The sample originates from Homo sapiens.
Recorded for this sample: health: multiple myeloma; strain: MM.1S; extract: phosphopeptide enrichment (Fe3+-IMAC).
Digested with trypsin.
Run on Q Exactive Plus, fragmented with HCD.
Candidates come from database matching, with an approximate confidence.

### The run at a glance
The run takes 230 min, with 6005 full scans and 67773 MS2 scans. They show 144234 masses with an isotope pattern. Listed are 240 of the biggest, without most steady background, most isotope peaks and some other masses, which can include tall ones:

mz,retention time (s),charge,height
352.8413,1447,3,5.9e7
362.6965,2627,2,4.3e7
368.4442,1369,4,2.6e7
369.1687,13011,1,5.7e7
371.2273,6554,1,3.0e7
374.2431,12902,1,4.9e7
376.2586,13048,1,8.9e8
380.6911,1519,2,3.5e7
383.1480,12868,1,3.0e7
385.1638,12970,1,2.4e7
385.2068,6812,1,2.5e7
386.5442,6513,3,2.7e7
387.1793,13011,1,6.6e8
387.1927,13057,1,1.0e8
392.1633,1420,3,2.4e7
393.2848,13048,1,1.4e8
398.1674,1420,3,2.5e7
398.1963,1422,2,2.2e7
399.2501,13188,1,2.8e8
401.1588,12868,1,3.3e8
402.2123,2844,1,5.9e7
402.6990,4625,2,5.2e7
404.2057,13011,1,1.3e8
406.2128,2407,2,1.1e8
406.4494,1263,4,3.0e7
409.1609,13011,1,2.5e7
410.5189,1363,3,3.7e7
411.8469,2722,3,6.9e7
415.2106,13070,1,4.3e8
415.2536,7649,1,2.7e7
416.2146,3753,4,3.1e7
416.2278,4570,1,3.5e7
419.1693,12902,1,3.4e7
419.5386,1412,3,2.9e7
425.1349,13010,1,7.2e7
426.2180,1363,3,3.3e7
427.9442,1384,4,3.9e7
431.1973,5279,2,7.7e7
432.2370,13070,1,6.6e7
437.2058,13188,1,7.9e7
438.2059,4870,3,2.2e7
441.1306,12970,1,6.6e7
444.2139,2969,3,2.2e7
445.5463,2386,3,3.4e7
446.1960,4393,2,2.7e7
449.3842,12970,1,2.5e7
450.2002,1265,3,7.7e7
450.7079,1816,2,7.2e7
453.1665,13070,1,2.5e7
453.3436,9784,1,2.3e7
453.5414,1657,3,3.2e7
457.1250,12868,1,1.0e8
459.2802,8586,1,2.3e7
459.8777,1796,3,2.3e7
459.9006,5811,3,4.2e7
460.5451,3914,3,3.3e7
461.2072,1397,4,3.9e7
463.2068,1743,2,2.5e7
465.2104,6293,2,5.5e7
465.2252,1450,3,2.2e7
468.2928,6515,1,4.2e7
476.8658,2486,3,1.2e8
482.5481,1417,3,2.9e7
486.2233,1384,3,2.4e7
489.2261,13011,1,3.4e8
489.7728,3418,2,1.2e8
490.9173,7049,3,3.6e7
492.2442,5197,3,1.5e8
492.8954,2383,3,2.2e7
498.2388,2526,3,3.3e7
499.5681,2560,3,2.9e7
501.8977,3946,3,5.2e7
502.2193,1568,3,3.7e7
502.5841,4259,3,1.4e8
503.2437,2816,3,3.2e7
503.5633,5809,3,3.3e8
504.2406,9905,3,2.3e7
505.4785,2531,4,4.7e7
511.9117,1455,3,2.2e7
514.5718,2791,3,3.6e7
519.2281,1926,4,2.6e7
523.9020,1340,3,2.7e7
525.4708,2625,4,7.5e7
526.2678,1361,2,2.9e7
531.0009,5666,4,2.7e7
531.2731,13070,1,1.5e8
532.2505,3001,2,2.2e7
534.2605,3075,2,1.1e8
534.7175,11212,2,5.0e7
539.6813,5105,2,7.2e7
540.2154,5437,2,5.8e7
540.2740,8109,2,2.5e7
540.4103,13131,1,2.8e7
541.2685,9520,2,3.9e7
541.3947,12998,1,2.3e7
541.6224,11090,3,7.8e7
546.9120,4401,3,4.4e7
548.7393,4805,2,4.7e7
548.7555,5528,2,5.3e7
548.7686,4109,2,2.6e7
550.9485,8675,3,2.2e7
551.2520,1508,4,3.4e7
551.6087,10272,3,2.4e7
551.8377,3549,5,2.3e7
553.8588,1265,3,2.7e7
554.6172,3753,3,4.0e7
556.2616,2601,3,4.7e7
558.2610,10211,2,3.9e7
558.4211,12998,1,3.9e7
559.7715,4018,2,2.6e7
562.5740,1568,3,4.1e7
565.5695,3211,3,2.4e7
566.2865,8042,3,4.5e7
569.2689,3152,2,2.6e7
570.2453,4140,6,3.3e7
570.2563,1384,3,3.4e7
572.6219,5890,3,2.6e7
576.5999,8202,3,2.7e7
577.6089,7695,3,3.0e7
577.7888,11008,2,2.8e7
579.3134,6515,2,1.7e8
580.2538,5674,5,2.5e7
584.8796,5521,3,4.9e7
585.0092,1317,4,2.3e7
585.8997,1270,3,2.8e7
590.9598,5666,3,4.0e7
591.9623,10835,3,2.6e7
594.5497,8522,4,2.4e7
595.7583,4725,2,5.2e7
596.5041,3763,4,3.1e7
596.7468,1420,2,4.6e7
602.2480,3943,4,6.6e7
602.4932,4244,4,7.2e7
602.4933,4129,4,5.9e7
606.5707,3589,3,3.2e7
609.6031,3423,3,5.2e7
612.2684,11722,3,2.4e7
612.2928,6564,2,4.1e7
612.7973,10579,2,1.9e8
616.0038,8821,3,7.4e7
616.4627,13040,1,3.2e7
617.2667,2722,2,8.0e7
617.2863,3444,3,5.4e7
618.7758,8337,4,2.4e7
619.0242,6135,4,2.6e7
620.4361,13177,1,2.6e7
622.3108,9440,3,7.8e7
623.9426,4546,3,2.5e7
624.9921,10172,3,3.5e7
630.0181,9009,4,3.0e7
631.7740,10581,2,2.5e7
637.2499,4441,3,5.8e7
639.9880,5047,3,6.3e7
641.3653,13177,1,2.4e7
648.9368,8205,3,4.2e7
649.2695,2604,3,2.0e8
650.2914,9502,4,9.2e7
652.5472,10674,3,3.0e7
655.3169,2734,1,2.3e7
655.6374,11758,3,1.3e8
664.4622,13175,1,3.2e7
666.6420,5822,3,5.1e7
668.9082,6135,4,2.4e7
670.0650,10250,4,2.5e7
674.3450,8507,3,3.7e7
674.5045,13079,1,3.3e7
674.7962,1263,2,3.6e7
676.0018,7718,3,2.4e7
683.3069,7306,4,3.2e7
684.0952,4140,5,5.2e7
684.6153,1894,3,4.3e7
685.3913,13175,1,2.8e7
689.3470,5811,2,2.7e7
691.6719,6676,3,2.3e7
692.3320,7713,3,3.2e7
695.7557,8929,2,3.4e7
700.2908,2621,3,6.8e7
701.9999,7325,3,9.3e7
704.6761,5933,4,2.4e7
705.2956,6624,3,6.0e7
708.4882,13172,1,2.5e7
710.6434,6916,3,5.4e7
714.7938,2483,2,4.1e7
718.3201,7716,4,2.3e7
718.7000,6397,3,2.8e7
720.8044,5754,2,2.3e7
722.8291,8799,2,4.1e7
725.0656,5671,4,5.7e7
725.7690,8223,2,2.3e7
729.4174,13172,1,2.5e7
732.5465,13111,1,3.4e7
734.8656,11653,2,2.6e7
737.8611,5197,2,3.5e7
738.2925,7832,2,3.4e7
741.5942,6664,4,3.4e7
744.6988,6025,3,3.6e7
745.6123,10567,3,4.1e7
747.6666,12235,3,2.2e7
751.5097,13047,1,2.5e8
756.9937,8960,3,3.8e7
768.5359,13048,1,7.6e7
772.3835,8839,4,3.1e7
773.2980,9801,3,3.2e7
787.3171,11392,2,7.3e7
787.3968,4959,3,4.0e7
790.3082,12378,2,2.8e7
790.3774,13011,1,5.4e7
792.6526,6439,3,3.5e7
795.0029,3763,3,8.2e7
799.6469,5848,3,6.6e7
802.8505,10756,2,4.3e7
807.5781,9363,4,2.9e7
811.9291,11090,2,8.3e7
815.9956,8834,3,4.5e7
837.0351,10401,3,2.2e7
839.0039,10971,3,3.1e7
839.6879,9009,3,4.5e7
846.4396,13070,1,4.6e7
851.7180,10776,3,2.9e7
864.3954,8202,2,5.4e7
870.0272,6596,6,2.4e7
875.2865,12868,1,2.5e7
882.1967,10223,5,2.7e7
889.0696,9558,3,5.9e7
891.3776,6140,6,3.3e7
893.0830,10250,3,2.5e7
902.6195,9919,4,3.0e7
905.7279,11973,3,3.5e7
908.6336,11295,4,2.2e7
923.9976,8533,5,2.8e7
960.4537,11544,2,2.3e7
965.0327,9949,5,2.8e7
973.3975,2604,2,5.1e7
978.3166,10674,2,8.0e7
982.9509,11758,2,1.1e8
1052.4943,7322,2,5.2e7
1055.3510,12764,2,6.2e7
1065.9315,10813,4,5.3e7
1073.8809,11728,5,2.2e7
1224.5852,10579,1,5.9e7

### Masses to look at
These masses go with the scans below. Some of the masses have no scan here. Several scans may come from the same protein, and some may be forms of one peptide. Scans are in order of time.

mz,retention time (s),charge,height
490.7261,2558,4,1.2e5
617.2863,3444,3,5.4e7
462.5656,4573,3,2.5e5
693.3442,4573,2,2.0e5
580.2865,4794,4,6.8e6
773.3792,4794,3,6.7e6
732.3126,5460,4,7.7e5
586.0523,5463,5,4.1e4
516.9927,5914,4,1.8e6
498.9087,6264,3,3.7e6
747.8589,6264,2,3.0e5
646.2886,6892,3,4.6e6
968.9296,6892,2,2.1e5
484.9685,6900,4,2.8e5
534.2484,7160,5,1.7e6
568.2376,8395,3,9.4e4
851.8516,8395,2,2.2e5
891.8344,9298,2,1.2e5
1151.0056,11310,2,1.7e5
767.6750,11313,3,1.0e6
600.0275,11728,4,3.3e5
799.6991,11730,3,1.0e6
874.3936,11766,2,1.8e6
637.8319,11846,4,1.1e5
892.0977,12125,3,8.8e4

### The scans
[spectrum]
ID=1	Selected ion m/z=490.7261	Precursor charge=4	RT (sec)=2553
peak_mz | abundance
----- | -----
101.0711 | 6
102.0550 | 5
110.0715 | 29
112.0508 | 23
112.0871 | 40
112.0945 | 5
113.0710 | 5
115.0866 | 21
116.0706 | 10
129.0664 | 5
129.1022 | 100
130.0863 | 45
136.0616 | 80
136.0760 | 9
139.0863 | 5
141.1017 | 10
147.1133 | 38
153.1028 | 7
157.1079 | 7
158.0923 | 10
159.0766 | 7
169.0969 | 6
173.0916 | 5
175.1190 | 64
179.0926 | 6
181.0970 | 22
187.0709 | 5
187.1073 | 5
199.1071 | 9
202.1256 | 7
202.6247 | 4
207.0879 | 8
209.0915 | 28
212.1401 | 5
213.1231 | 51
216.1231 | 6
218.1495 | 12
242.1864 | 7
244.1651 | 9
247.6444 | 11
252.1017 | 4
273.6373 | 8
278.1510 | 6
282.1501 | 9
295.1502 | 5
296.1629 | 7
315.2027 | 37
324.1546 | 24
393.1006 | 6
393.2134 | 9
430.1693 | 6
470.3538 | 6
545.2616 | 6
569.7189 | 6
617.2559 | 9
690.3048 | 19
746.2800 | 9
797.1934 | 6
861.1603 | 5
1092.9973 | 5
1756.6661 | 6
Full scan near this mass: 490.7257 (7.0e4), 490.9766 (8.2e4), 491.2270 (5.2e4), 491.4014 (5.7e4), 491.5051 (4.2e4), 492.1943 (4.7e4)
Explained peaks: y1 +K at 147.1133 | y2 +A at 218.1495 | y3 +P at 315.2027 | b2 +KL at 242.1864 | y1-H2O at 129.1022 | y1-NH3 at 130.0863 | b5-H3PO4^2 at 282.1501 | b12-H3PO4^2 at 690.3048 | imm. E at 102.0550 | imm. H at 110.0715 | imm. R-NH3 at 112.0871
Proposed sequence: KLS[Phospho]HDAESEREDPAPAK
Chance of being right: 0.85

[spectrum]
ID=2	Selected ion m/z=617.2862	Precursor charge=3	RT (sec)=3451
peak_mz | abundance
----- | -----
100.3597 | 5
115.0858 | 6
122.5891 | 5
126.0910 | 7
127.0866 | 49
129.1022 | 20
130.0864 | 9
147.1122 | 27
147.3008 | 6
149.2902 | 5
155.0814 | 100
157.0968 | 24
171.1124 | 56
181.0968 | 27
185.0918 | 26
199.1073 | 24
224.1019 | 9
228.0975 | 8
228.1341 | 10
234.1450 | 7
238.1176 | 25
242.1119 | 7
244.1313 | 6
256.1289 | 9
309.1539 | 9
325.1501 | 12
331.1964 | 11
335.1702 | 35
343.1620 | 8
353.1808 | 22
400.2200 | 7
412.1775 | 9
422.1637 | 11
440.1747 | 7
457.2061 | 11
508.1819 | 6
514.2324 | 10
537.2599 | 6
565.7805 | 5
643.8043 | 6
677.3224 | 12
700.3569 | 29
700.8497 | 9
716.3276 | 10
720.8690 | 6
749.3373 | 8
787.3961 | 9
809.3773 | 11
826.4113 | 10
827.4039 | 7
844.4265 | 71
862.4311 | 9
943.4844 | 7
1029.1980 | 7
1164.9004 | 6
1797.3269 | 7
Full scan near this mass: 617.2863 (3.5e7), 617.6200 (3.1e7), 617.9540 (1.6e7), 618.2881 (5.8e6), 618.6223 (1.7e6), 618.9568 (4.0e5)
Explained peaks: y1 +K at 147.1122 | y2 +S at 234.1450 | y3 +P at 331.1964 | y15^2 at 749.3373 | b2 +PG at 155.0814 | b4 +PT at 353.1808 | b6 +PS at 537.2599 | b9 +GTN at 809.3773 | y1-H2O at 129.1022 | y1-NH3 at 130.0864 | y3-H2O^2 at 157.0968 | y4-H3PO4 at 400.2200 | y8-H3PO4 at 787.3961 | y9-H3PO4 at 844.4265 | y10-H3PO4 at 943.4844 | b4-H2O at 335.1702 | b8-H2O at 677.3224 | a2 at 127.0866 | internal PT-CO at 171.1124 | internal PT-H2O at 181.0968 | internal PS at 185.0918 | internal PT at 199.1073 | internal PSG-H2O at 224.1019 | internal GPT-H2O at 238.1176 | internal PSG at 242.1119 | internal GPT at 256.1289 | internal TPSG at 343.1620 | internal PSGTN at 457.2061
Proposed sequence: PGPTPSGTNVGSSGRS[Phospho]PSK
Chance of being right: 0.75
Other contenders: PGPTPSGTNVGS[Phospho]SGRSPSK (0.15); PGPTPSGTNVGSS[Phospho]GRSPSK (0.10)
The doubt is over which residue is modified.

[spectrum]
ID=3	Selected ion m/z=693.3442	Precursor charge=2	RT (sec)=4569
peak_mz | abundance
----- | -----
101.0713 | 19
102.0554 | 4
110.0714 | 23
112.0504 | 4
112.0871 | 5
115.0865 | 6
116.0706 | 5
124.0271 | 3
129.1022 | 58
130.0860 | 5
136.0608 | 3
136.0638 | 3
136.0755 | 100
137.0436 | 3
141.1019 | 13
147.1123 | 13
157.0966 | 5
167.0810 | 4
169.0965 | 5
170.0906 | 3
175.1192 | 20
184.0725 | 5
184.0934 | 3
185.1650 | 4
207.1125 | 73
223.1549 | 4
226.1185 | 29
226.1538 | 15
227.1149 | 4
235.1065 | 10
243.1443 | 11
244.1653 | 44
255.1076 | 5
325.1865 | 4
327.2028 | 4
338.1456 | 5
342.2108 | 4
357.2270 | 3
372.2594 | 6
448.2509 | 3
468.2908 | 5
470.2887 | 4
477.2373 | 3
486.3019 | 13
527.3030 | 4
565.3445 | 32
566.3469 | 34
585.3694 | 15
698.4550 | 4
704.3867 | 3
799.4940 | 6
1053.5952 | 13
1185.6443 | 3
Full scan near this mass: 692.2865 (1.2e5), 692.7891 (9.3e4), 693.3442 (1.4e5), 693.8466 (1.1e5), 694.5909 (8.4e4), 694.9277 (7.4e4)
Explained peaks: y1 +K at 147.1123 | y2 +P at 244.1653 | y3 +K at 372.2594 | y4 +N at 486.3019 | y5 +V at 585.3694 | y6 +I at 698.4550 | y7 +T at 799.4940 | b2 +AY at 235.1065 | y1-H2O at 129.1022 | y1-NH3 at 130.0860 | y2-H2O at 226.1538 | y4-H2O at 468.2908 | y11-H3PO4 at 1053.5952 | y11-H3PO4^2 at 527.3030 | a2 at 207.1125 | internal NK at 243.1443 | internal IVN at 327.2028 | internal VNK at 342.2108 | imm. Y at 136.0755
Proposed sequence: AYGGS[Phospho]ATIVNKPK
Chance of being right: 0.98

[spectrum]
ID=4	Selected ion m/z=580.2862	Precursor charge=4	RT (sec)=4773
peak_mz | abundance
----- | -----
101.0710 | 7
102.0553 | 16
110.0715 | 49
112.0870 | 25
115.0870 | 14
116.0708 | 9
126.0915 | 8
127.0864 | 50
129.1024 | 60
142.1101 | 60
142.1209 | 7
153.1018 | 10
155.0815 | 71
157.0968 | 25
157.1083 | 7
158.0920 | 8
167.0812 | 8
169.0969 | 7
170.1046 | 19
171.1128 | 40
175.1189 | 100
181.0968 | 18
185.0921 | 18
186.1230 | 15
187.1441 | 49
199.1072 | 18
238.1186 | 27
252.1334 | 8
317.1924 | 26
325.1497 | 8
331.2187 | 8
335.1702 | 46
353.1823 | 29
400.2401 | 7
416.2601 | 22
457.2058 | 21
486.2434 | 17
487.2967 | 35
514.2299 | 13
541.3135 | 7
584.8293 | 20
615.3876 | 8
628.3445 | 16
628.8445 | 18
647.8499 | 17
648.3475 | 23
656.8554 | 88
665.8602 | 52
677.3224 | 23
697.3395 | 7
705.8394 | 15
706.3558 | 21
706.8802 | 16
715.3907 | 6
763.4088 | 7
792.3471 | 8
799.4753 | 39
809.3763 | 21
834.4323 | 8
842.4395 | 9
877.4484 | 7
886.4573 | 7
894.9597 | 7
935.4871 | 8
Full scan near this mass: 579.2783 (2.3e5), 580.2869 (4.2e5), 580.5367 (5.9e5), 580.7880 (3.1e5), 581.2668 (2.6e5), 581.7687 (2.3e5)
Explained peaks: y1 +R at 175.1189 | y3 +AA at 317.1924 | y4 +V at 416.2601 | y5 +A at 487.2967 | y6 +K at 615.3876 | y8 +PS at 799.4753 | y8^2 at 400.2401 | y13^2 at 677.3224 | y14^2 +G at 705.8394 | b2 +PG at 155.0815 | b3 +P at 252.1334 | b4 +T at 353.1823 | b9 at 809.3763 | y1-H2O at 157.1083 | y1-NH3 at 158.0920 | y11-H3PO4^2 at 541.3135 | y12-H3PO4^2 at 584.8293 | y13-H3PO4^2 at 628.3445 | y14-H3PO4^2 at 656.8554 | y14-NH3^2 at 697.3395 | y16-H3PO4^2 at 763.4088 | y18-H3PO4^2 at 842.4395 | b4-H2O at 335.1702 | b9-NH3 at 792.3471 | a2 at 127.0864 | internal VG-CO at 129.1024 | internal VG at 157.0968 | internal PS-H2O at 167.0812 | internal AV at 171.1128 | internal PT-H2O at 181.0968 | internal PS at 185.0921 | internal PT at 199.1072 | internal PSGTN at 457.2058 | imm. R-NH3 at 112.0870 | y13-H3PO4^2 13C at 628.8445
Proposed sequence: PGPTPSGTNVGSSGRS[Phospho]PSKAVAAR
Chance of being right: 0.95

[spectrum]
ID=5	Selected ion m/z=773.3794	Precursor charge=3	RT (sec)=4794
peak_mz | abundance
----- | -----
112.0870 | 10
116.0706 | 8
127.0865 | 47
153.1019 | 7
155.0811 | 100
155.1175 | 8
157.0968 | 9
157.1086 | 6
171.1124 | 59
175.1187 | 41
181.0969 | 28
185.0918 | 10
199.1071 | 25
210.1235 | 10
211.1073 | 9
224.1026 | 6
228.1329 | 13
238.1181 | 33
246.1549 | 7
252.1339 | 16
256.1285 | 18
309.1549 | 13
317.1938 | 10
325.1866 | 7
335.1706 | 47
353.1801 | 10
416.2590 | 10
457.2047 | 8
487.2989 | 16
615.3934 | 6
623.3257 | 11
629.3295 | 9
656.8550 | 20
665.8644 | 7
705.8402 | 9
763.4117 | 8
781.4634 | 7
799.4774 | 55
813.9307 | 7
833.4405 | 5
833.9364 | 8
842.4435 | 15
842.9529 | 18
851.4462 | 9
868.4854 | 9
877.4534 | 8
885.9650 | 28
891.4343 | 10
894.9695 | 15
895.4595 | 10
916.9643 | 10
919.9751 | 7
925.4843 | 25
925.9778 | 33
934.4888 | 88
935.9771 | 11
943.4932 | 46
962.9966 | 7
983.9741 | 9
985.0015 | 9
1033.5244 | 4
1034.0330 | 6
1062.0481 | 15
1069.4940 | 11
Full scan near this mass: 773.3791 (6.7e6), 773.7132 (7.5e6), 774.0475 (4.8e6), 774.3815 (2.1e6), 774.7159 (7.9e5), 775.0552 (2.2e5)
The same neutral mass as scan 4, in a different charge state and at about the same time. Recurring here: scan 4's b4, y1, y3, y4, y5, y6, y8 and y14^2.
Explained peaks: y1 +R at 175.1187 | y2 +A at 246.1549 | y3 +A at 317.1938 | y4 +V at 416.2590 | y5 +A at 487.2989 | y6 +K at 615.3934 | y8 +PS at 799.4774 | y14^2 at 705.8402 | y18^2 at 891.4343 | b2 +PG at 155.0811 | b3 +P at 252.1339 | b4 +T at 353.1801 | y1-H2O at 157.1086 | y8-H2O at 781.4634 | y14-H3PO4^2 at 656.8550 | y16-H3PO4^2 at 763.4117 | y17-H3PO4^2 at 813.9307 | y18-H3PO4^2 at 842.4435 | y19-H3PO4^2 at 885.9650 | y20-H3PO4^2 at 934.4888 | y21-H3PO4^2 at 985.0015 | y23-H3PO4^2 at 1062.0481 | b4-H2O at 335.1706 | a2 at 127.0865 | a4 at 325.1866 | internal VG at 157.0968 | internal AV at 171.1124 | internal PT-H2O at 181.0969 | internal PS at 185.0918 | internal PT at 199.1071 | internal GPT-H2O at 238.1181 | internal GPT at 256.1285 | internal PSGTN at 457.2047 | imm. R-NH3 at 112.0870 | y18-H3PO4^2 13C at 842.9529
Proposed sequence: PGPTPSGTNVGSSGRS[Phospho]PSKAVAAR
Chance of being right: 0.90

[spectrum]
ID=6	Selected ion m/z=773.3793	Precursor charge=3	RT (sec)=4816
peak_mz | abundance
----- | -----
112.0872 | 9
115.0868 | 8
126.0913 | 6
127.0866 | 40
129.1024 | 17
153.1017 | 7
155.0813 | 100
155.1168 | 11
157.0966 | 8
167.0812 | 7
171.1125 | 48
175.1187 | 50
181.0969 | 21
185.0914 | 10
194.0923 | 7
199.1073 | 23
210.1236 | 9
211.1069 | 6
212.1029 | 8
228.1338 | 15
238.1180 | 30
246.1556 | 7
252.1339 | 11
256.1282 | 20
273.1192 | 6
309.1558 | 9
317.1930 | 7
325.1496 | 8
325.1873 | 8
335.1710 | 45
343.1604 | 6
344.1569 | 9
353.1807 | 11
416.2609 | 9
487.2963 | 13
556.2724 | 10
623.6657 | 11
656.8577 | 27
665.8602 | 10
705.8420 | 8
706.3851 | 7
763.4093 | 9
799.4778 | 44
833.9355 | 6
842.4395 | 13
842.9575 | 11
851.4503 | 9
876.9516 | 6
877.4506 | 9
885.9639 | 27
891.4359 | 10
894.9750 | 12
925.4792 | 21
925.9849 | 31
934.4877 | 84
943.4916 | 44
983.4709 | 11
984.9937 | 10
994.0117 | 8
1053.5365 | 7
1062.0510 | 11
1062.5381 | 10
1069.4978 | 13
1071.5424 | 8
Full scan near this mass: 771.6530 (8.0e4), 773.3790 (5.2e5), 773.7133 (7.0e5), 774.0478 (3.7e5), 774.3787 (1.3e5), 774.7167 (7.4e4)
Same precursor as scan 5 and at about the same time. Shared peaks include scan 5's y1, y2, y3, y4, y5, y8, y14^2 and y18^2.
Explained peaks: y1 +R at 175.1187 | y2 +A at 246.1556 | y3 +A at 317.1930 | y4 +V at 416.2609 | y5 +A at 487.2963 | y8 +PSK at 799.4778 | y14^2 at 705.8420 | y18^2 at 891.4359 | y20^2 +PS at 983.4709 | b2 +PG at 155.0813 | b3 +P at 252.1339 | b4 +T at 353.1807 | y14-H3PO4^2 at 656.8577 | y15-H3PO4^2 at 706.3851 | y16-H3PO4^2 at 763.4093 | y18-H3PO4^2 at 842.4395 | y19-H3PO4^2 at 885.9639 | y20-H3PO4^2 at 934.4877 | y23-H3PO4^2 at 1062.0510 | b4-H2O at 335.1710 | a2 at 127.0866 | a4 at 325.1873 | internal VG-CO at 129.1024 | internal VG at 157.0966 | internal PS-H2O at 167.0812 | internal AV at 171.1125 | internal PT-H2O at 181.0969 | internal PS at 185.0914 | internal PT at 199.1073 | internal GPT-H2O at 238.1180 | internal GPT at 256.1282 | internal GTN at 273.1192 | internal TPSG at 343.1604 | internal PSGTNV at 556.2724 | imm. R-NH3 at 112.0872
Proposed sequence: PGPTPSGTNVGSSGRS[Phospho]PSKAVAAR
Chance of being right: 0.85
Other contenders: PGPTPSGTNVGS[Phospho]SGRSPSKAVAAR (0.10); PGPTPSGTNVGSS[Phospho]GRSPSKAVAAR (0.05)
The doubt is over which residue is modified.

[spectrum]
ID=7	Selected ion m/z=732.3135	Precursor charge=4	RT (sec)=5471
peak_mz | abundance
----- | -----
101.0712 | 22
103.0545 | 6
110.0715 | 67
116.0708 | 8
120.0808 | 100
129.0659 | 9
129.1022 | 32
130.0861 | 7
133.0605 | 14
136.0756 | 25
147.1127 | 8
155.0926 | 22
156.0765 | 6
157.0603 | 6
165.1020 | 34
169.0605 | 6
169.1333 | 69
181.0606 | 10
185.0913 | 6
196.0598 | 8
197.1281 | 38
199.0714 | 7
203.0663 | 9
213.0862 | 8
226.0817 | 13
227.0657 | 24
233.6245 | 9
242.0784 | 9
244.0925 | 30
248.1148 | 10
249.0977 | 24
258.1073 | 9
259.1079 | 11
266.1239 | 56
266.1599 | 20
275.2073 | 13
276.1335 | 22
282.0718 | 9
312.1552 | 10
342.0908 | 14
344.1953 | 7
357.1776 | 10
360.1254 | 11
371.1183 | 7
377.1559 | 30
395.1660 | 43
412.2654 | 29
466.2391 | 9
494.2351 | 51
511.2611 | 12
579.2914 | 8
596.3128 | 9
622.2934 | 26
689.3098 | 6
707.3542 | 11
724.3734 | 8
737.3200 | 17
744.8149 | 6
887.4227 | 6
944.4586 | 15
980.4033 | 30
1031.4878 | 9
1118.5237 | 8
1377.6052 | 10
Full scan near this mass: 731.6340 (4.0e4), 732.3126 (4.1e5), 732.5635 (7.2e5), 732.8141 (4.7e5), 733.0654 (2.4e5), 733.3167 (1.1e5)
Explained peaks: y1 +K at 147.1127 | y2 +K at 275.2073 | y3 +H at 412.2654 | y9^3 at 377.1559 | b2 +HQ at 266.1239 | b3 +E at 395.1660 | b4 +V at 494.2351 | b5 +Q at 622.2934 | b6 +D at 737.3200 | b8 +QD at 980.4033 | y1-H2O at 129.1022 | y1-NH3 at 130.0861 | y5-H3PO4 at 596.3128 | y6-H3PO4 at 724.3734 | y8-H3PO4 at 944.4586 | y9-H3PO4 at 1031.4878 | y10-H3PO4 at 1118.5237 | y13-H3PO4 at 1377.6052 | y13-H3PO4^2 at 689.3098 | b2-H2O at 248.1148 | b2-NH3 at 249.0977 | a4 at 466.2391 | internal PV-CO at 169.1333 | internal DP-CO at 185.0913 | internal PV at 197.1281 | internal SD at 203.0663 | internal DP at 213.0862 | internal QD at 244.0925 | internal QE at 258.1073 | internal HK at 266.1599 | internal FQ at 276.1335 | internal DPV at 312.1552 | internal PVF at 344.1953 | internal QEV at 357.1776 | imm. Q at 101.0712 | imm. H at 110.0715 | imm. F at 120.0808 | imm. Y at 136.0756
Proposed sequence: HQEVQDQDPVFQGSDSSGYQS[Phospho]DHKK
Chance of being right: 0.99

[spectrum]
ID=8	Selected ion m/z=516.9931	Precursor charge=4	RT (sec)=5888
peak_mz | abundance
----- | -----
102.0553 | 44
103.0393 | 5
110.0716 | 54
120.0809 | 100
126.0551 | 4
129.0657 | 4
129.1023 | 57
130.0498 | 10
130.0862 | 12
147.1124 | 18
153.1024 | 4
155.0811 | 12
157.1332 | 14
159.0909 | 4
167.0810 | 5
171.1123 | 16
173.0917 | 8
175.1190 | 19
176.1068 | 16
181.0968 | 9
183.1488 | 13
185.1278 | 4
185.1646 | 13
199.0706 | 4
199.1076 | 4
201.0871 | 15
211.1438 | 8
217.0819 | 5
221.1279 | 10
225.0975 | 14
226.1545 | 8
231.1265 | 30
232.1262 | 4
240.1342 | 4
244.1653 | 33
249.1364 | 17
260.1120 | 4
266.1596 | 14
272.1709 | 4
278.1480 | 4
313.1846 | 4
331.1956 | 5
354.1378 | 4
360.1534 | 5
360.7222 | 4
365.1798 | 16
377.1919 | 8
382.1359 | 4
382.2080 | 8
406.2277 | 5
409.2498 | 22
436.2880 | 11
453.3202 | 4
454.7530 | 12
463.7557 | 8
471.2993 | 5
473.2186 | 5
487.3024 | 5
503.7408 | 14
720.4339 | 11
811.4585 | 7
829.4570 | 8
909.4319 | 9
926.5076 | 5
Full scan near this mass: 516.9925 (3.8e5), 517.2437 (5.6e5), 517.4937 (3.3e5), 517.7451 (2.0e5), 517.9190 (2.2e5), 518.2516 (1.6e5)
Explained peaks: y1 +K at 147.1124 | y2 +P at 244.1653 | y7 at 909.4319 | y8^2 +P at 503.7408 | b2 +KH at 266.1596 | y1-H2O at 129.1023 | y1-NH3 at 130.0862 | y2-H2O at 226.1545 | y3-H3PO4 at 313.1846 | y4-H3PO4 at 473.2186 | y7-H3PO4^2 at 406.2277 | y8-H3PO4^2 at 454.7530 | b2-NH3 at 249.1364 | internal HSE at 354.1378 | internal PPLK at 436.2880 | imm. E at 102.0553 | imm. H at 110.0716 | imm. F at 120.0809
Proposed sequence: KHSEEAEFTPPLKC[Carbamidomethyl]S[Phospho]PK
Chance of being right: 0.45
Other contenders: KHSEEAEFT[Phospho]PPLKC[Carbamidomethyl]SPK (0.35); KHS[Phospho]EEAEFTPPLKC[Carbamidomethyl]SPK (0.05)
The doubt is over which residue is modified.

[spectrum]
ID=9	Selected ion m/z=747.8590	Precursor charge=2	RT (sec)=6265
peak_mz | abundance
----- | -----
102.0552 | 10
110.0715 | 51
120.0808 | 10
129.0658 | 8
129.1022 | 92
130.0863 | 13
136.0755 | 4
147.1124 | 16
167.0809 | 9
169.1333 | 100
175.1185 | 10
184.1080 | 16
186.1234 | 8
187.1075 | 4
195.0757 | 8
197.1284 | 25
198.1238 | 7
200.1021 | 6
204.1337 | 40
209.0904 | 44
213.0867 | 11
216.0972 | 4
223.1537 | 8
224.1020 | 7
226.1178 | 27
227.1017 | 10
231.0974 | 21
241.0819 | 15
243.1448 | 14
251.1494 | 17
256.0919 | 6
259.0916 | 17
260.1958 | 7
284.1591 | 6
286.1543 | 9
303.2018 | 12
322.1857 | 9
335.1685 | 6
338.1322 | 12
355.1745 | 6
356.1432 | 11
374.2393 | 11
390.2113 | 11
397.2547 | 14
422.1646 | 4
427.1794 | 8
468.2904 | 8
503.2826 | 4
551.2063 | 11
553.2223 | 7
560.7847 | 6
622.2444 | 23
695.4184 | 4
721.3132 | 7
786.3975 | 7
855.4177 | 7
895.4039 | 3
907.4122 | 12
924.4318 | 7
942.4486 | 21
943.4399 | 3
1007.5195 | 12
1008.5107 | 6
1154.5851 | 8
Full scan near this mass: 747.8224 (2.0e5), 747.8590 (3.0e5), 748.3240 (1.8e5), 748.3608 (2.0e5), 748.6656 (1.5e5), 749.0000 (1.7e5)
Explained peaks: y1 +K at 147.1124 | y2 +L at 260.1958 | y3 +H at 397.2547 | y4 +A at 468.2904 | y6 +NI at 695.4184 | b2 +NK at 243.1448 | b3 +F at 390.2113 | y1-H2O at 129.1022 | y1-NH3 at 130.0863 | y10-H3PO4 at 1007.5195 | y11-H3PO4 at 1154.5851 | b2-NH3 at 226.1178 | internal IAH at 322.1857 | imm. H at 110.0715 | imm. F at 120.0808
Proposed sequence: NKFGS[Phospho]ADNIAHLK
Chance of being right: 0.99

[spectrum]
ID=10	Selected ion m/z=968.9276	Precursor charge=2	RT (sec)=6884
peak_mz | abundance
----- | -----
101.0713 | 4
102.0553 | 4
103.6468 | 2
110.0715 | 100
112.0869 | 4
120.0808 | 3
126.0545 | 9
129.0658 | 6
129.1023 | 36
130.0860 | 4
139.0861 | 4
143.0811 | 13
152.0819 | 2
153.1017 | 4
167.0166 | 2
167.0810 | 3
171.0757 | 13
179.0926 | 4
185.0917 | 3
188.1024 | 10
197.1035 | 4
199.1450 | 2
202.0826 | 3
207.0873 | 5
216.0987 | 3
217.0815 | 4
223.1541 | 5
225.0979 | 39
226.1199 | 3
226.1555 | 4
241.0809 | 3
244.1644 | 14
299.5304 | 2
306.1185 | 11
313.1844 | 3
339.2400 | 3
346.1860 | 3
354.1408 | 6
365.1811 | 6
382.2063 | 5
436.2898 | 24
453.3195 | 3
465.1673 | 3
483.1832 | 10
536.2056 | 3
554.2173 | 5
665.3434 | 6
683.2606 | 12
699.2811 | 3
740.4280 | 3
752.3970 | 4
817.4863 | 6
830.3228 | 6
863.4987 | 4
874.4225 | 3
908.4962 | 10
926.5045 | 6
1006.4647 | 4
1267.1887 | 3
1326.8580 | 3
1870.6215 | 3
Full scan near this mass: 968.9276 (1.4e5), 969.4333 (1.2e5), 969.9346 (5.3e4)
Explained peaks: y2 +PK at 244.1644 | y5 +KC[Carbamidomethyl]S[Phospho] at 699.2811 | y8 +PPL at 1006.4647 | b2 +HS at 225.0979 | b3 +E at 354.1408 | b4 +E at 483.1832 | b5 +A at 554.2173 | b6 +E at 683.2606 | b7 +F at 830.3228 | y1-H2O at 129.1023 | y1-NH3 at 130.0860 | y2-H2O at 226.1555 | y3-H3PO4 at 313.1844 | y8-H3PO4 at 908.4962 | b2-H2O at 207.0873 | b4-H2O at 465.1673 | b5-H2O at 536.2056 | a2 at 197.1035 | internal SE at 217.0815 | internal PLK at 339.2400 | internal PPLK at 436.2898 | imm. E at 102.0553 | imm. H at 110.0715 | imm. F at 120.0808
Proposed sequence: HSEEAEFTPPLKC[Carbamidomethyl]S[Phospho]PK
Chance of being right: 0.95

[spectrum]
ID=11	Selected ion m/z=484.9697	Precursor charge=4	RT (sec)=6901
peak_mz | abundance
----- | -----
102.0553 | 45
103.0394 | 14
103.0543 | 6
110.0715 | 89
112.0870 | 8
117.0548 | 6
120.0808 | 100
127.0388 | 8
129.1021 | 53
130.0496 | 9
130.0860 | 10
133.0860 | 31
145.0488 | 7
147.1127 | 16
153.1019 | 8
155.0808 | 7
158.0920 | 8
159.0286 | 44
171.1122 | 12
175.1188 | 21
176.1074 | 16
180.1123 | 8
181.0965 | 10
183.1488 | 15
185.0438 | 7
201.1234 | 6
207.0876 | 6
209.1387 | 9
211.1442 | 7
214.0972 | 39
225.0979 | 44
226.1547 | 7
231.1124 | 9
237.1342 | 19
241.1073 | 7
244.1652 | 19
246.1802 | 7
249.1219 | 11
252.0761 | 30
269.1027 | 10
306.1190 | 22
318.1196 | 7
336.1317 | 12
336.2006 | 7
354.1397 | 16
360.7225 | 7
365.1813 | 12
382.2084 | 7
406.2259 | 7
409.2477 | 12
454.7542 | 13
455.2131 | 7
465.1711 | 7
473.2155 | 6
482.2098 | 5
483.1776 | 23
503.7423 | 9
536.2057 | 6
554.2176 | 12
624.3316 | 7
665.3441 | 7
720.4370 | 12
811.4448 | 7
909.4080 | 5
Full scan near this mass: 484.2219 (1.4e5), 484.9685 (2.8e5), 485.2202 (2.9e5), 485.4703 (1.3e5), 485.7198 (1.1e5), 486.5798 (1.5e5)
The same neutral mass as scan 10, in a different charge state and at about the same time. Recurring here: that scan's b2, b3, b4, b5 and y2.
Explained peaks: y1 +K at 147.1127 | y2 +P at 244.1652 | y7^2 at 455.2131 | y8^2 +P at 503.7423 | b2 +HS at 225.0979 | b3 +E at 354.1397 | b4 +E at 483.1776 | b5 +A at 554.2176 | y1-H2O at 129.1021 | y1-NH3 at 130.0860 | y2-H2O at 226.1547 | y4-H3PO4 at 473.2155 | y7-H3PO4 at 811.4448 | y7-H3PO4^2 at 406.2259 | y8-H3PO4^2 at 454.7542 | b2-H2O at 207.0876 | b3-H2O at 336.1317 | b4-H2O at 465.1711 | b5-H2O at 536.2057 | internal PL-CO at 183.1488 | internal PL at 211.1442 | internal FT-H2O at 231.1124 | internal FT at 249.1219 | imm. E at 102.0553 | imm. H at 110.0715 | imm. F at 120.0808
Proposed sequence: HSEEAEFTPPLKC[Carbamidomethyl]S[Phospho]PK
Chance of being right: 0.99

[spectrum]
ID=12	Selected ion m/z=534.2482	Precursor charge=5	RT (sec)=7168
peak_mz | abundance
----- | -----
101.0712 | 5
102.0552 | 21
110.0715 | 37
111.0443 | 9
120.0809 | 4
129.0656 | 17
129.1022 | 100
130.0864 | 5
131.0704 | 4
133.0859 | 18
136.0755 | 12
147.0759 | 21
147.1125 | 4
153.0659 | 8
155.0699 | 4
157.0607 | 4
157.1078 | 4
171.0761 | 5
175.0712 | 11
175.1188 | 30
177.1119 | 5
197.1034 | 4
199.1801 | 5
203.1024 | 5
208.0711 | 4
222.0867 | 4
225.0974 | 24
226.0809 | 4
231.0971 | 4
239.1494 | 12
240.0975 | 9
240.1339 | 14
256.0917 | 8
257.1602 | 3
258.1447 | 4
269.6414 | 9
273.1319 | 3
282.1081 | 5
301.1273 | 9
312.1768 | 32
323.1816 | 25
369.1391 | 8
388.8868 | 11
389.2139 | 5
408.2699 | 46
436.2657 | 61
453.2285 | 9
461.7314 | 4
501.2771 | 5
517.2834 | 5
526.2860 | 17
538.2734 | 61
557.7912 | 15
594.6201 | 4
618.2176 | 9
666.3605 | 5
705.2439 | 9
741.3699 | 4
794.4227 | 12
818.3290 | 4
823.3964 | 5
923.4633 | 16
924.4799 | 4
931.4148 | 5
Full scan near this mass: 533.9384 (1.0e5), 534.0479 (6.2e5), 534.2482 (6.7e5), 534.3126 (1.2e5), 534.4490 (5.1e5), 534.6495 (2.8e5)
Explained peaks: y1 +R at 175.1188 | y2 +H at 312.1768 | y4 +PE at 538.2734 | y4^2 at 269.6414 | y5 +K at 666.3605 | y6 +Q at 794.4227 | y7 +E at 923.4633 | y8^2 +K at 526.2860 | y9^3 +I at 388.8868 | y12^2 +DSD at 741.3699 | y14^2 +HY[Phospho] at 931.4148 | b2 +SS at 175.0712 | y1-H2O at 157.1078 | y7-H2O^2 at 453.2285 | y8-H2O^2 at 517.2834 | b2-H2O at 157.0607 | a2 at 147.0759 | imm. Q at 101.0712 | imm. E at 102.0552 | imm. H at 110.0715 | imm. Y at 136.0755
Proposed sequence: SSSTELLSHY[Phospho]DSDIKEQKPEHR with an M+1 precursor
Chance of being right: 0.45
Other contenders: SSSTELLS[Phospho]HYDSDIKEQKPEHR with an M+1 precursor (0.15); SSS[Phospho]TELLSHYDSDIKEQKPEHR with an M+1 precursor (0.15); SSST[Phospho]ELLSHYDSDIKEQKPEHR with an M+1 precursor (0.10)
The doubt is over which residue is modified.

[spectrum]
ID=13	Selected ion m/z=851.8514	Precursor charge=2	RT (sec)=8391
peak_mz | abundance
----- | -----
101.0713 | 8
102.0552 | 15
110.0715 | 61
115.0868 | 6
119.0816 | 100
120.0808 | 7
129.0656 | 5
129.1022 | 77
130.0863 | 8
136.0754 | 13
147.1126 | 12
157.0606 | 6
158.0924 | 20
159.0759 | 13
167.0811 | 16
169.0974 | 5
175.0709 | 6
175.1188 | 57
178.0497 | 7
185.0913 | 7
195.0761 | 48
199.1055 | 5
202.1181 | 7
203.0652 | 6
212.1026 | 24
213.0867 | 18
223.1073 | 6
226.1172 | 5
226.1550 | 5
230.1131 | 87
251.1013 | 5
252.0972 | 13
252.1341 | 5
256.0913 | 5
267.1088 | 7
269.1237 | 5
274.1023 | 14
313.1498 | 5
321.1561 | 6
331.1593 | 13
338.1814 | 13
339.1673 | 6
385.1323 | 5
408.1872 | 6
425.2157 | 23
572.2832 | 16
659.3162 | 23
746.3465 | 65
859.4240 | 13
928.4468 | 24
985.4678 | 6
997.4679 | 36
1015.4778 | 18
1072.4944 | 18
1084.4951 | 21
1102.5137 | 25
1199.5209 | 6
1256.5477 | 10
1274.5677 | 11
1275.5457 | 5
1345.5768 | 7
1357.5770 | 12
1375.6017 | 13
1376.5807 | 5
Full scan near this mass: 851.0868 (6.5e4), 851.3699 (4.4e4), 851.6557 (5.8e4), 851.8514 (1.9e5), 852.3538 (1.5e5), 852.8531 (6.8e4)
Explained peaks: y1 +R at 175.1188 | y2 +Y at 338.1814 | y3 +S at 425.2157 | y4 +F at 572.2832 | y5 +S at 659.3162 | y6 +S at 746.3465 | y7 +I at 859.4240 | b2 +TQ at 230.1131 | b3 +T at 331.1593 | y1-NH3 at 158.0924 | y2-NH3 at 321.1561 | y3-NH3 at 408.1872 | y8-H3PO4 at 928.4468 | y9-H3PO4 at 1015.4778 | y10-H3PO4 at 1102.5137 | y12-H3PO4 at 1274.5677 | y13-H3PO4 at 1375.6017 | b2-H2O at 212.1026 | b2-NH3 at 213.0867 | b3-H2O at 313.1498 | a2 at 202.1181 | internal SS-H2O at 157.0606 | internal TG at 159.0759 | internal SS at 175.0709 | internal DS at 203.0652 | internal SY-CO at 223.1073 | internal SY at 251.1013 | internal TGD-H2O at 256.0913 | internal TGD at 274.1023 | imm. Q at 101.0713 | imm. F at 120.0808 | imm. Y at 136.0754
Proposed sequence: TQTGDSSS[Phospho]ISSFSYR
Chance of being right: 0.90
Other contenders: TQTGDSS[Phospho]SISSFSYR (0.05)
The doubt is over which residue is modified.

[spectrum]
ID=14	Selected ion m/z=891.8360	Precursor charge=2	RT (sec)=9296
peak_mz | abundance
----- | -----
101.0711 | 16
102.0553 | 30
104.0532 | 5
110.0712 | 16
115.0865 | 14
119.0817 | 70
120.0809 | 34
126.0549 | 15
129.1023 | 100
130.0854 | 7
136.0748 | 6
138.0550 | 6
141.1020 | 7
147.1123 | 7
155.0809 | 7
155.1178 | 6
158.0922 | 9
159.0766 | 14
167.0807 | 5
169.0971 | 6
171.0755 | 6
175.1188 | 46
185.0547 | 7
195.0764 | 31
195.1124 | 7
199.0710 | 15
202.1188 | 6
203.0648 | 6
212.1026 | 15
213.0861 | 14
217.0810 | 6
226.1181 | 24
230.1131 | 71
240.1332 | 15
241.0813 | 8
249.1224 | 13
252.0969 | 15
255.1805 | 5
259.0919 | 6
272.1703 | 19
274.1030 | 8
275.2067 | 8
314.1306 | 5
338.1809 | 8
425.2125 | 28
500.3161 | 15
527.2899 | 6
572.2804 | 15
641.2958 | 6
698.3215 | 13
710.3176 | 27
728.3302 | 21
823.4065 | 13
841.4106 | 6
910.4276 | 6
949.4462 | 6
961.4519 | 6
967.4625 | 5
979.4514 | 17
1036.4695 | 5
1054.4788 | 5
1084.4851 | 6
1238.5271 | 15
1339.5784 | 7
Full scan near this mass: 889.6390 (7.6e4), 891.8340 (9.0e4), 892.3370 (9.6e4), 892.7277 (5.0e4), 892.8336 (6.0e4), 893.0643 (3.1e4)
Explained peaks: y1 +R at 175.1188 | y2 +Y at 338.1809 | y3 +S at 425.2125 | y4 +F at 572.2804 | b2 +TQ at 230.1131 | y1-NH3 at 158.0922 | y5-H3PO4 at 641.2958 | y6-H3PO4 at 728.3302 | y7-H3PO4 at 841.4106 | b2-H2O at 212.1026 | b2-NH3 at 213.0861 | b3-NH3 at 314.1306 | a2 at 202.1188 | internal TGD at 274.1030 | imm. Q at 101.0711 | imm. F at 120.0809 | imm. Y at 136.0748
Proposed sequence: TQTGDS[Phospho]SSISS[Phospho]FSYR
Chance of being right: 0.40
Other contenders: TQTGDSSS[Phospho]ISS[Phospho]FSYR (0.15); TQTGDSS[Phospho]SISS[Phospho]FSYR (0.15); TQT[Phospho]GDSSSISS[Phospho]FSYR (0.15)
The doubt is over which residue is modified.

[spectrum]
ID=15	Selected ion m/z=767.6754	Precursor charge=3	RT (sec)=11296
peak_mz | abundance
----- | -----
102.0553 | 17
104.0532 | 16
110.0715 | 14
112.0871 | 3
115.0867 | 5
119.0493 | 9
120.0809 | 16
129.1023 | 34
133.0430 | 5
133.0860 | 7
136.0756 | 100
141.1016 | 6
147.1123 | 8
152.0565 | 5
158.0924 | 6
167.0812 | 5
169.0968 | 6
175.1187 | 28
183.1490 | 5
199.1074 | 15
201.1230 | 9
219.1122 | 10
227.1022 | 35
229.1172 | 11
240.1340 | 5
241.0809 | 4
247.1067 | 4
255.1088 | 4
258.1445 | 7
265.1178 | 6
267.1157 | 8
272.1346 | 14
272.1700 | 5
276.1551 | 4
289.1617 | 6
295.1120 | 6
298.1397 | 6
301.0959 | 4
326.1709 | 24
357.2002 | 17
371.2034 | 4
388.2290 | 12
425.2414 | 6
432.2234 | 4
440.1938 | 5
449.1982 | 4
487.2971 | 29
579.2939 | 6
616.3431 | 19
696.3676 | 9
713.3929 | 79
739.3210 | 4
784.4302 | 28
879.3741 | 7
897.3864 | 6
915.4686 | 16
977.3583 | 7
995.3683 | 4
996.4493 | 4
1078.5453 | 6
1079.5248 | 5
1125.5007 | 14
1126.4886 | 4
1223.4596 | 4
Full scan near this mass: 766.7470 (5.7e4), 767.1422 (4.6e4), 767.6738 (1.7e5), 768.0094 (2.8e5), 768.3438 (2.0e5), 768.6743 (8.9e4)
Explained peaks: y1 +R at 175.1187 | y2 +N at 289.1617 | y3 +V at 388.2290 | y4 +V at 487.2971 | y5 +E at 616.3431 | y6 +P at 713.3929 | y6^2 at 357.2002 | y7 +A at 784.4302 | y8 +M at 915.4686 | b8 at 995.3683 | y1-NH3 at 158.0924 | y2-NH3 at 272.1346 | y3-NH3 at 371.2034 | y6-NH3 at 696.3676 | b4-H3PO4 at 432.2234 | b5-H3PO4 at 579.2939 | b6-H3PO4 at 739.3210 | b8-H3PO4 at 897.3864 | b8-H2O at 977.3583 | b8-H3PO4^2 at 449.1982 | b10-H3PO4 at 1125.5007 | internal AP-CO at 141.1016 | internal AP at 169.0968 | internal PE-CO at 199.1074 | internal TV at 201.1230 | internal PE at 227.1022 | internal VE at 229.1172 | internal GTV-H2O at 240.1340 | internal GTV at 258.1445 | internal YM-CO at 267.1157 | internal YM at 295.1120 | internal APE at 298.1397 | internal PEV at 326.1709 | internal PEVV at 425.2414 | imm. E at 102.0553 | imm. M at 104.0532 | imm. R-NH3 at 112.0871 | imm. F at 120.0809 | imm. C(cam) at 133.0430 | imm. Y at 136.0756
Proposed sequence: KAYS[Phospho]FC[Carbamidomethyl]GTVEYMAPEVVNR
Chance of being right: 0.95

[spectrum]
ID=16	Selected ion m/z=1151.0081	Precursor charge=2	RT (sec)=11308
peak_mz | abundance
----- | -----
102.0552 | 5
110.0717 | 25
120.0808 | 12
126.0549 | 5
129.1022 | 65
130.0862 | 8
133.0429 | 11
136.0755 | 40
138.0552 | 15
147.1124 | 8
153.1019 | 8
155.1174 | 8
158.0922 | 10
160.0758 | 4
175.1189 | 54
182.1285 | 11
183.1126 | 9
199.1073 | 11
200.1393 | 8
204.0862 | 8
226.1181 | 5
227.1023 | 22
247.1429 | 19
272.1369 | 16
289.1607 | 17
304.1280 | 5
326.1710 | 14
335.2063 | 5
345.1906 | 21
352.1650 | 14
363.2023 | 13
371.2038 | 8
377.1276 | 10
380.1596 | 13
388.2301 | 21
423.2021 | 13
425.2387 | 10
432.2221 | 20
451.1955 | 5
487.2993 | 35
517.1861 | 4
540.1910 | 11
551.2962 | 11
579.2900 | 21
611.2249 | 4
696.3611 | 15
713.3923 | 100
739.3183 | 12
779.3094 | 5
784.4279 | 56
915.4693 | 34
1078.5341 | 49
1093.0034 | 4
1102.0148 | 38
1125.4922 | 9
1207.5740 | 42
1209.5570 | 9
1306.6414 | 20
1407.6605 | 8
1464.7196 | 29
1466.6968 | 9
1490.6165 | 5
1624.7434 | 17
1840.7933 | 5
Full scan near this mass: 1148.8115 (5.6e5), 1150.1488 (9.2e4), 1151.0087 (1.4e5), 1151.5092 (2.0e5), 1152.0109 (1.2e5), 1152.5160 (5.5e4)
Same neutral mass as scan 15, in a different charge state and at about the same time. The peaks in common include that scan's y1, y2, y3, y4, y6, y7 and y8.
Explained peaks: y1 +R at 175.1189 | y2 +N at 289.1607 | y3 +V at 388.2301 | y4 +V at 487.2993 | y6 +PE at 713.3923 | y7 +A at 784.4279 | y8 +M at 915.4693 | y9 +Y at 1078.5341 | y10 +E at 1207.5740 | y11 +V at 1306.6414 | y13 +GT at 1464.7196 | y14 +C[Carbamidomethyl] at 1624.7434 | b2 +KA at 200.1393 | b3 +Y at 363.2023 | y1-NH3 at 158.0922 | y2-NH3 at 272.1369 | y3-NH3 at 371.2038 | y6-NH3 at 696.3611 | b2-H2O at 182.1285 | b2-NH3 at 183.1126 | b3-H2O at 345.1906 | b4-H3PO4 at 432.2221 | b5-H3PO4 at 579.2900 | b6-H3PO4 at 739.3183 | b10-H3PO4 at 1125.4922 | a3 at 335.2063 | prec-H3PO4^2 at 1102.0148 | internal PE-CO at 199.1073 | internal PE at 227.1023 | internal PEV at 326.1710 | internal PEVV at 425.2387 | imm. E at 102.0552 | imm. F at 120.0808 | imm. C(cam) at 133.0429 | imm. Y at 136.0755
Proposed sequence: KAYS[Phospho]FC[Carbamidomethyl]GTVEYMAPEVVNR
Chance of being right: 0.99

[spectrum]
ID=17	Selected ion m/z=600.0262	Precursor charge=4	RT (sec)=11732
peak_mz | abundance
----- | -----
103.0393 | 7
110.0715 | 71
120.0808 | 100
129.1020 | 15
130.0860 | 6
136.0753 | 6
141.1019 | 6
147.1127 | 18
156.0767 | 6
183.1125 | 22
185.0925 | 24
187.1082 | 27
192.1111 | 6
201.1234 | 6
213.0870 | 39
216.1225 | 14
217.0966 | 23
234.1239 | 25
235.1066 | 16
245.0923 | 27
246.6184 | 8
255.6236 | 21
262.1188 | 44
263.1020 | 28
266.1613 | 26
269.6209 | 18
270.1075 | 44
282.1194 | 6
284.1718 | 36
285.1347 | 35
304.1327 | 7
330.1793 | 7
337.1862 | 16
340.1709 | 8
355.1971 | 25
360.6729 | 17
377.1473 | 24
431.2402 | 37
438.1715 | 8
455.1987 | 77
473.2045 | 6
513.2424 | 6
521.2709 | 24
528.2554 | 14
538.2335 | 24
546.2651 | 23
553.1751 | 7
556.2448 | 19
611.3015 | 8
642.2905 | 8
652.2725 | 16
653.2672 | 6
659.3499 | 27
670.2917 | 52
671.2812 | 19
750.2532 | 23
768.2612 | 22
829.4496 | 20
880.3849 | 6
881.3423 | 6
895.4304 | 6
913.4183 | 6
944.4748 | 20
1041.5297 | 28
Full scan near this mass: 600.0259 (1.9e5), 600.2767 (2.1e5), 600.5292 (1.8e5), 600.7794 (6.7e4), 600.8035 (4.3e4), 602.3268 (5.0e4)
Explained peaks: y1 +K at 147.1127 | y2 +H at 284.1718 | y3 +F at 431.2402 | y3^2 at 216.1225 | y4 +D at 546.2651 | y5 +L at 659.3499 | y5^2 at 330.1793 | y7 +GI at 829.4496 | y8 +D at 944.4748 | y9 +P at 1041.5297 | y9^2 at 521.2709 | b5 at 553.1751 | b7 +TN at 768.2612 | b8 +L at 881.3423 | y1-H2O at 129.1020 | y1-NH3 at 130.0860 | y2-H2O at 266.1613 | y4-H2O at 528.2554 | b4-H3PO4 at 340.1709 | b5-H3PO4 at 455.1987 | b6-H3PO4 at 556.2448 | b7-H3PO4 at 670.2917 | b7-H2O at 750.2532 | internal PD-CO at 185.0925 | internal PD at 213.0870 | internal NF-CO at 234.1239 | internal FD-CO at 235.1066 | internal NF at 262.1188 | internal FD at 263.1020 | internal PDG at 270.1075 | internal FH at 285.1347 | internal NFD at 377.1473 | internal LDFH at 513.2424 | internal PDGILD at 611.3015 | imm. H at 110.0715 | imm. F at 120.0808
Proposed sequence: RGGS[Phospho]DTNLNFDVPDGILDFHK
Chance of being right: 0.98

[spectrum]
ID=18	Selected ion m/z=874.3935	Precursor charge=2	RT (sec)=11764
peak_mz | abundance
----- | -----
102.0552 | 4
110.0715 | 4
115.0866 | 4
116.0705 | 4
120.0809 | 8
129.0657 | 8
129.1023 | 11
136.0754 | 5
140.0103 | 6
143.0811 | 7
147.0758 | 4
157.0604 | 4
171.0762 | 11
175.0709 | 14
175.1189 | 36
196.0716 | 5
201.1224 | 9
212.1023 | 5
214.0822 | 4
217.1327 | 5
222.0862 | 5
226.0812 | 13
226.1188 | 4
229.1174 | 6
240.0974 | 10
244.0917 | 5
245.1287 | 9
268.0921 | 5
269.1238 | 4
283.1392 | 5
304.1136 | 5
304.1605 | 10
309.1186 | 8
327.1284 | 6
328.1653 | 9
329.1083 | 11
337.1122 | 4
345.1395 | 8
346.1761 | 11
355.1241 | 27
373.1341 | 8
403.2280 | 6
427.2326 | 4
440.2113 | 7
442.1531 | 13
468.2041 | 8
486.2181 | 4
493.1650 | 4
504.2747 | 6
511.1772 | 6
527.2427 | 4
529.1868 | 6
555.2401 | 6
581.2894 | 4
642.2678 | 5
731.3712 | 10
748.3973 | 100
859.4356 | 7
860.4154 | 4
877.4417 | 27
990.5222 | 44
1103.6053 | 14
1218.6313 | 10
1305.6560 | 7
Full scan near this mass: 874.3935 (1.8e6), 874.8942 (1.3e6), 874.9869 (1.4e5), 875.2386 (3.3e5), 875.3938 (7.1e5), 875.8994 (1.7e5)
Explained peaks: y1 +R at 175.1189 | y2 +E at 304.1605 | y3 +V at 403.2280 | y4 +T at 504.2747 | y6 +PF at 748.3973 | y7 +E at 877.4417 | y8 +L at 990.5222 | y9 +I at 1103.6053 | y10 +D at 1218.6313 | y11 +S at 1305.6560 | b2 +SS at 175.0709 | y6-NH3 at 731.3712 | y7-H2O at 859.4356 | y7-NH3 at 860.4154 | b2-H2O at 157.0604 | b3-H3PO4 at 244.0917 | b4-H3PO4 at 345.1395 | a2 at 147.0758 | internal TV at 201.1224 | internal PF-CO at 217.1327 | internal DI at 229.1174 | internal PF at 245.1287 | internal TSD at 304.1136 | internal PFT-H2O at 328.1653 | internal PFT at 346.1761 | imm. E at 102.0552 | imm. F at 120.0809
Proposed sequence: SSS[Phospho]TSDILEPFTVER
Chance of being right: 0.70
Other contenders: SSST[Phospho]SDILEPFTVER (0.25)
The doubt is over which residue is modified.

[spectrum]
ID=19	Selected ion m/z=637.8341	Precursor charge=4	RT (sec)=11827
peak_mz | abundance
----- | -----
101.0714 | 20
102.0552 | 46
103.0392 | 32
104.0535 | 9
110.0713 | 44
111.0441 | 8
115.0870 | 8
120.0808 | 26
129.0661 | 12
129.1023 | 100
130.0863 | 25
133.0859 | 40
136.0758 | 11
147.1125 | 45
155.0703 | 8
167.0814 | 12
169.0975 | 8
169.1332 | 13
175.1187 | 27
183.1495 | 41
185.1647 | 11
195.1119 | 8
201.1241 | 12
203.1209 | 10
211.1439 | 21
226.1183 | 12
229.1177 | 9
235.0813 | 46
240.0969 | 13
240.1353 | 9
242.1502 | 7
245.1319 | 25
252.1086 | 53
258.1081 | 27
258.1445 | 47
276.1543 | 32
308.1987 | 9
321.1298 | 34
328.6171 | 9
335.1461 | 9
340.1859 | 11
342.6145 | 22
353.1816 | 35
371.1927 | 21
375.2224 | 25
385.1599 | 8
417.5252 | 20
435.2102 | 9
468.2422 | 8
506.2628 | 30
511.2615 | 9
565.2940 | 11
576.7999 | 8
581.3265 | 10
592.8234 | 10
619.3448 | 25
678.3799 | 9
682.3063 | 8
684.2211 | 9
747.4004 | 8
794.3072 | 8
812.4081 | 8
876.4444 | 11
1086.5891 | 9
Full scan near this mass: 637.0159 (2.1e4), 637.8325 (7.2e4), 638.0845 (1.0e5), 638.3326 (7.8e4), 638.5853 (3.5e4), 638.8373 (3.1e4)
Explained peaks: y1 +K at 147.1125 | y2 +E at 276.1543 | y3 +V at 375.2224 | y4 +M at 506.2628 | y5 +L at 619.3448 | y6 +Q at 747.4004 | y7 +E at 876.4444 | y9 +PL at 1086.5891 | b2 +NH at 252.1086 | b5 +S[Phospho]QH at 684.2211 | b5^2 at 342.6145 | y1-H2O at 129.1023 | y1-NH3 at 130.0863 | y2-H2O at 258.1445 | b2-NH3 at 235.0813 | b3-H3PO4 at 321.1298 | b7-H3PO4 at 812.4081 | internal PLE at 340.1859 | internal LEQ-H2O at 353.1816 | internal LEQ at 371.1927 | internal PLEQ at 468.2422 | internal PPLEQ at 565.2940 | internal PLEQL at 581.3265 | internal PPLEQL at 678.3799 | imm. Q at 101.0714 | imm. E at 102.0552 | imm. M at 104.0535 | imm. H at 110.0713
Proposed sequence: NHS[Phospho]QHILKDVIPPLEQLMVEK
Chance of being right: 0.90

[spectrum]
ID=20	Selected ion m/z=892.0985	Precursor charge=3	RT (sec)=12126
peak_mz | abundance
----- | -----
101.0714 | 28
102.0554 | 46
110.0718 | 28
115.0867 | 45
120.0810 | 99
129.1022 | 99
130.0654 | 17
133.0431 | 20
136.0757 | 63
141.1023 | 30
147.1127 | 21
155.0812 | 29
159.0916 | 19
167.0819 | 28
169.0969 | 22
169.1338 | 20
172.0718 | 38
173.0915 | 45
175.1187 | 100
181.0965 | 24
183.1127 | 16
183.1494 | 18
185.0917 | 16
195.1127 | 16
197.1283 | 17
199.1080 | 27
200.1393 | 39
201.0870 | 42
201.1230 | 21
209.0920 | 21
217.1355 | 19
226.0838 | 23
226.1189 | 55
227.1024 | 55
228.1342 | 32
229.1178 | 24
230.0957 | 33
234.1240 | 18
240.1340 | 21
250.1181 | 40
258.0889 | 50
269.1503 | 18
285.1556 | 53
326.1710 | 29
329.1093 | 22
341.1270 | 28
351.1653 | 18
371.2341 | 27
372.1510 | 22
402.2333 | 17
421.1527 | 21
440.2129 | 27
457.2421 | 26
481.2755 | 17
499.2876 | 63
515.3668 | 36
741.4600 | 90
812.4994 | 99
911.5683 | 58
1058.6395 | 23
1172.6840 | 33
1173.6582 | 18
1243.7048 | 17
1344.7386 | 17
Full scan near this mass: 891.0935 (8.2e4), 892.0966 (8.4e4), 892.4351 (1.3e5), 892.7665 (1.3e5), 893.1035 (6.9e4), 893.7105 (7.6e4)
Explained peaks: y1 +R at 175.1187 | y4 +VLK at 515.3668 | y6 +PE at 741.4600 | y6^2 at 371.2341 | y7 +A at 812.4994 | y8 +V at 911.5683 | y9 +F at 1058.6395 | y10 +N at 1172.6840 | y11 +A at 1243.7048 | b2 +AE at 201.0870 | b4 +NG at 372.1510 | y3-NH3^2 at 200.1393 | a2 at 173.0915 | internal NGL at 285.1556 | internal PEV at 326.1710 | internal PC[Carbamidomethyl]Y at 421.1527 | imm. E at 102.0554 | imm. F at 120.0810 | imm. C(cam) at 133.0431 | imm. Y at 136.0757
Proposed sequence: AENGLLMT[Phospho]PC[Carbamidomethyl]YTANFVAPEVLKR
Chance of being right: 0.45
Other contenders: AENGLLMTPC[Carbamidomethyl]YT[Phospho]ANFVAPEVLKR (0.30); AENGLLMTPC[Carbamidomethyl]Y[Phospho]TANFVAPEVLKR (0.20)
The doubt is over which residue is modified.

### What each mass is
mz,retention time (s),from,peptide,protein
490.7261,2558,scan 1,KLS[Phospho]HDAESEREDPAPAK,RREB1
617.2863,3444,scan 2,PGPTPSGTNVGSSGRS[Phospho]PSK (site uncertain),SEC61B
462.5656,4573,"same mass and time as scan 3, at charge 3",AYGGS[Phospho]ATIVNKPK,TMCC3
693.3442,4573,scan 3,AYGGS[Phospho]ATIVNKPK,TMCC3
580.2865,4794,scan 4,PGPTPSGTNVGSSGRS[Phospho]PSKAVAAR,SEC61B
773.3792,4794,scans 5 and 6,PGPTPSGTNVGSSGRS[Phospho]PSKAVAAR,SEC61B
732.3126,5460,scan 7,HQEVQDQDPVFQGSDSSGYQS[Phospho]DHKK,POLR1F
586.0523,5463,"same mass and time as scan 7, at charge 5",HQEVQDQDPVFQGSDSSGYQS[Phospho]DHKK,POLR1F
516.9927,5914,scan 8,KHSEEAEFTPPLKC[Carbamidomethyl]S[Phospho]PK (site uncertain),POLR1F
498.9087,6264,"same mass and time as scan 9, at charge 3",NKFGS[Phospho]ADNIAHLK,TMCC3 (or a close relative)
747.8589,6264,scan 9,NKFGS[Phospho]ADNIAHLK,TMCC3 (or a close relative)
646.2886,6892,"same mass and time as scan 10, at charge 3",HSEEAEFTPPLKC[Carbamidomethyl]S[Phospho]PK,POLR1F
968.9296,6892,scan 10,HSEEAEFTPPLKC[Carbamidomethyl]S[Phospho]PK,POLR1F
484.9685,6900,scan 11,HSEEAEFTPPLKC[Carbamidomethyl]S[Phospho]PK,POLR1F
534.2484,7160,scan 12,SSSTELLSHY[Phospho]DSDIKEQKPEHR with an M+1 precursor (site uncertain),ARHGAP15
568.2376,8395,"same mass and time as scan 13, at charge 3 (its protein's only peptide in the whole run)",TQTGDSSS[Phospho]ISSFSYR (site uncertain),GRIPAP1 (rests on one peptide)
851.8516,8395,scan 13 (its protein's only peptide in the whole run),TQTGDSSS[Phospho]ISSFSYR (site uncertain),GRIPAP1 (rests on one peptide)
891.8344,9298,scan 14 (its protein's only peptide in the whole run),TQTGDS[Phospho]SSISS[Phospho]FSYR (site uncertain),GRIPAP1 (rests on one peptide)
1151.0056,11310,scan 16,KAYS[Phospho]FC[Carbamidomethyl]GTVEYMAPEVVNR,RPS6KA1 (or a close relative)
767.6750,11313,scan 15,KAYS[Phospho]FC[Carbamidomethyl]GTVEYMAPEVVNR,RPS6KA1 (or a close relative)
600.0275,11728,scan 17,RGGS[Phospho]DTNLNFDVPDGILDFHK,TMCC3
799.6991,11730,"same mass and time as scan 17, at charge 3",RGGS[Phospho]DTNLNFDVPDGILDFHK,TMCC3
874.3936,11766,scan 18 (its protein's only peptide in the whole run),SSS[Phospho]TSDILEPFTVER (site uncertain),RALGAPA1 (rests on one peptide)
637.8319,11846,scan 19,NHS[Phospho]QHILKDVIPPLEQLMVEK,ARHGAP15
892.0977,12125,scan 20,AENGLLMT[Phospho]PC[Carbamidomethyl]YTANFVAPEVLKR (site uncertain),RPS6KA1 (or a close relative)

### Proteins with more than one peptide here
- Scans 2, 4, 5 and 6: 2 peptides of Protein transport protein Sec61 subunit beta (SEC61B, P60468). These scans cover residues 2-25 of its 96 residues.
- Scans 3, 9 and 17: 3 peptides of Transmembrane and coiled-coil domain protein 3 (TMCC3, Q9ULS5). These scans cover residues 43-63, 212-224 and 238-250 of its 477 residues. 1 of the peptides could also come from a close relative.
- Scans 7, 8, 10 and 11: 3 peptides of DNA-directed RNA polymerase I subunit RPA43 (POLR1F, Q3B726). These scans cover residues 284-308 and 314-330 of its 338 residues.
- Scans 12 and 19: 2 peptides of Rho GTPase-activating protein 15 (ARHGAP15, Q53QZ3). These scans cover residues 62-82 and 210-231 of its 475 residues.
- Scans 15, 16 and 20: 2 peptides of Ribosomal protein S6 kinase alpha-1 (RPS6KA1, Q15418). These scans cover residues 218-236 and 566-588 of its 735 residues. Each could also come from a close relative.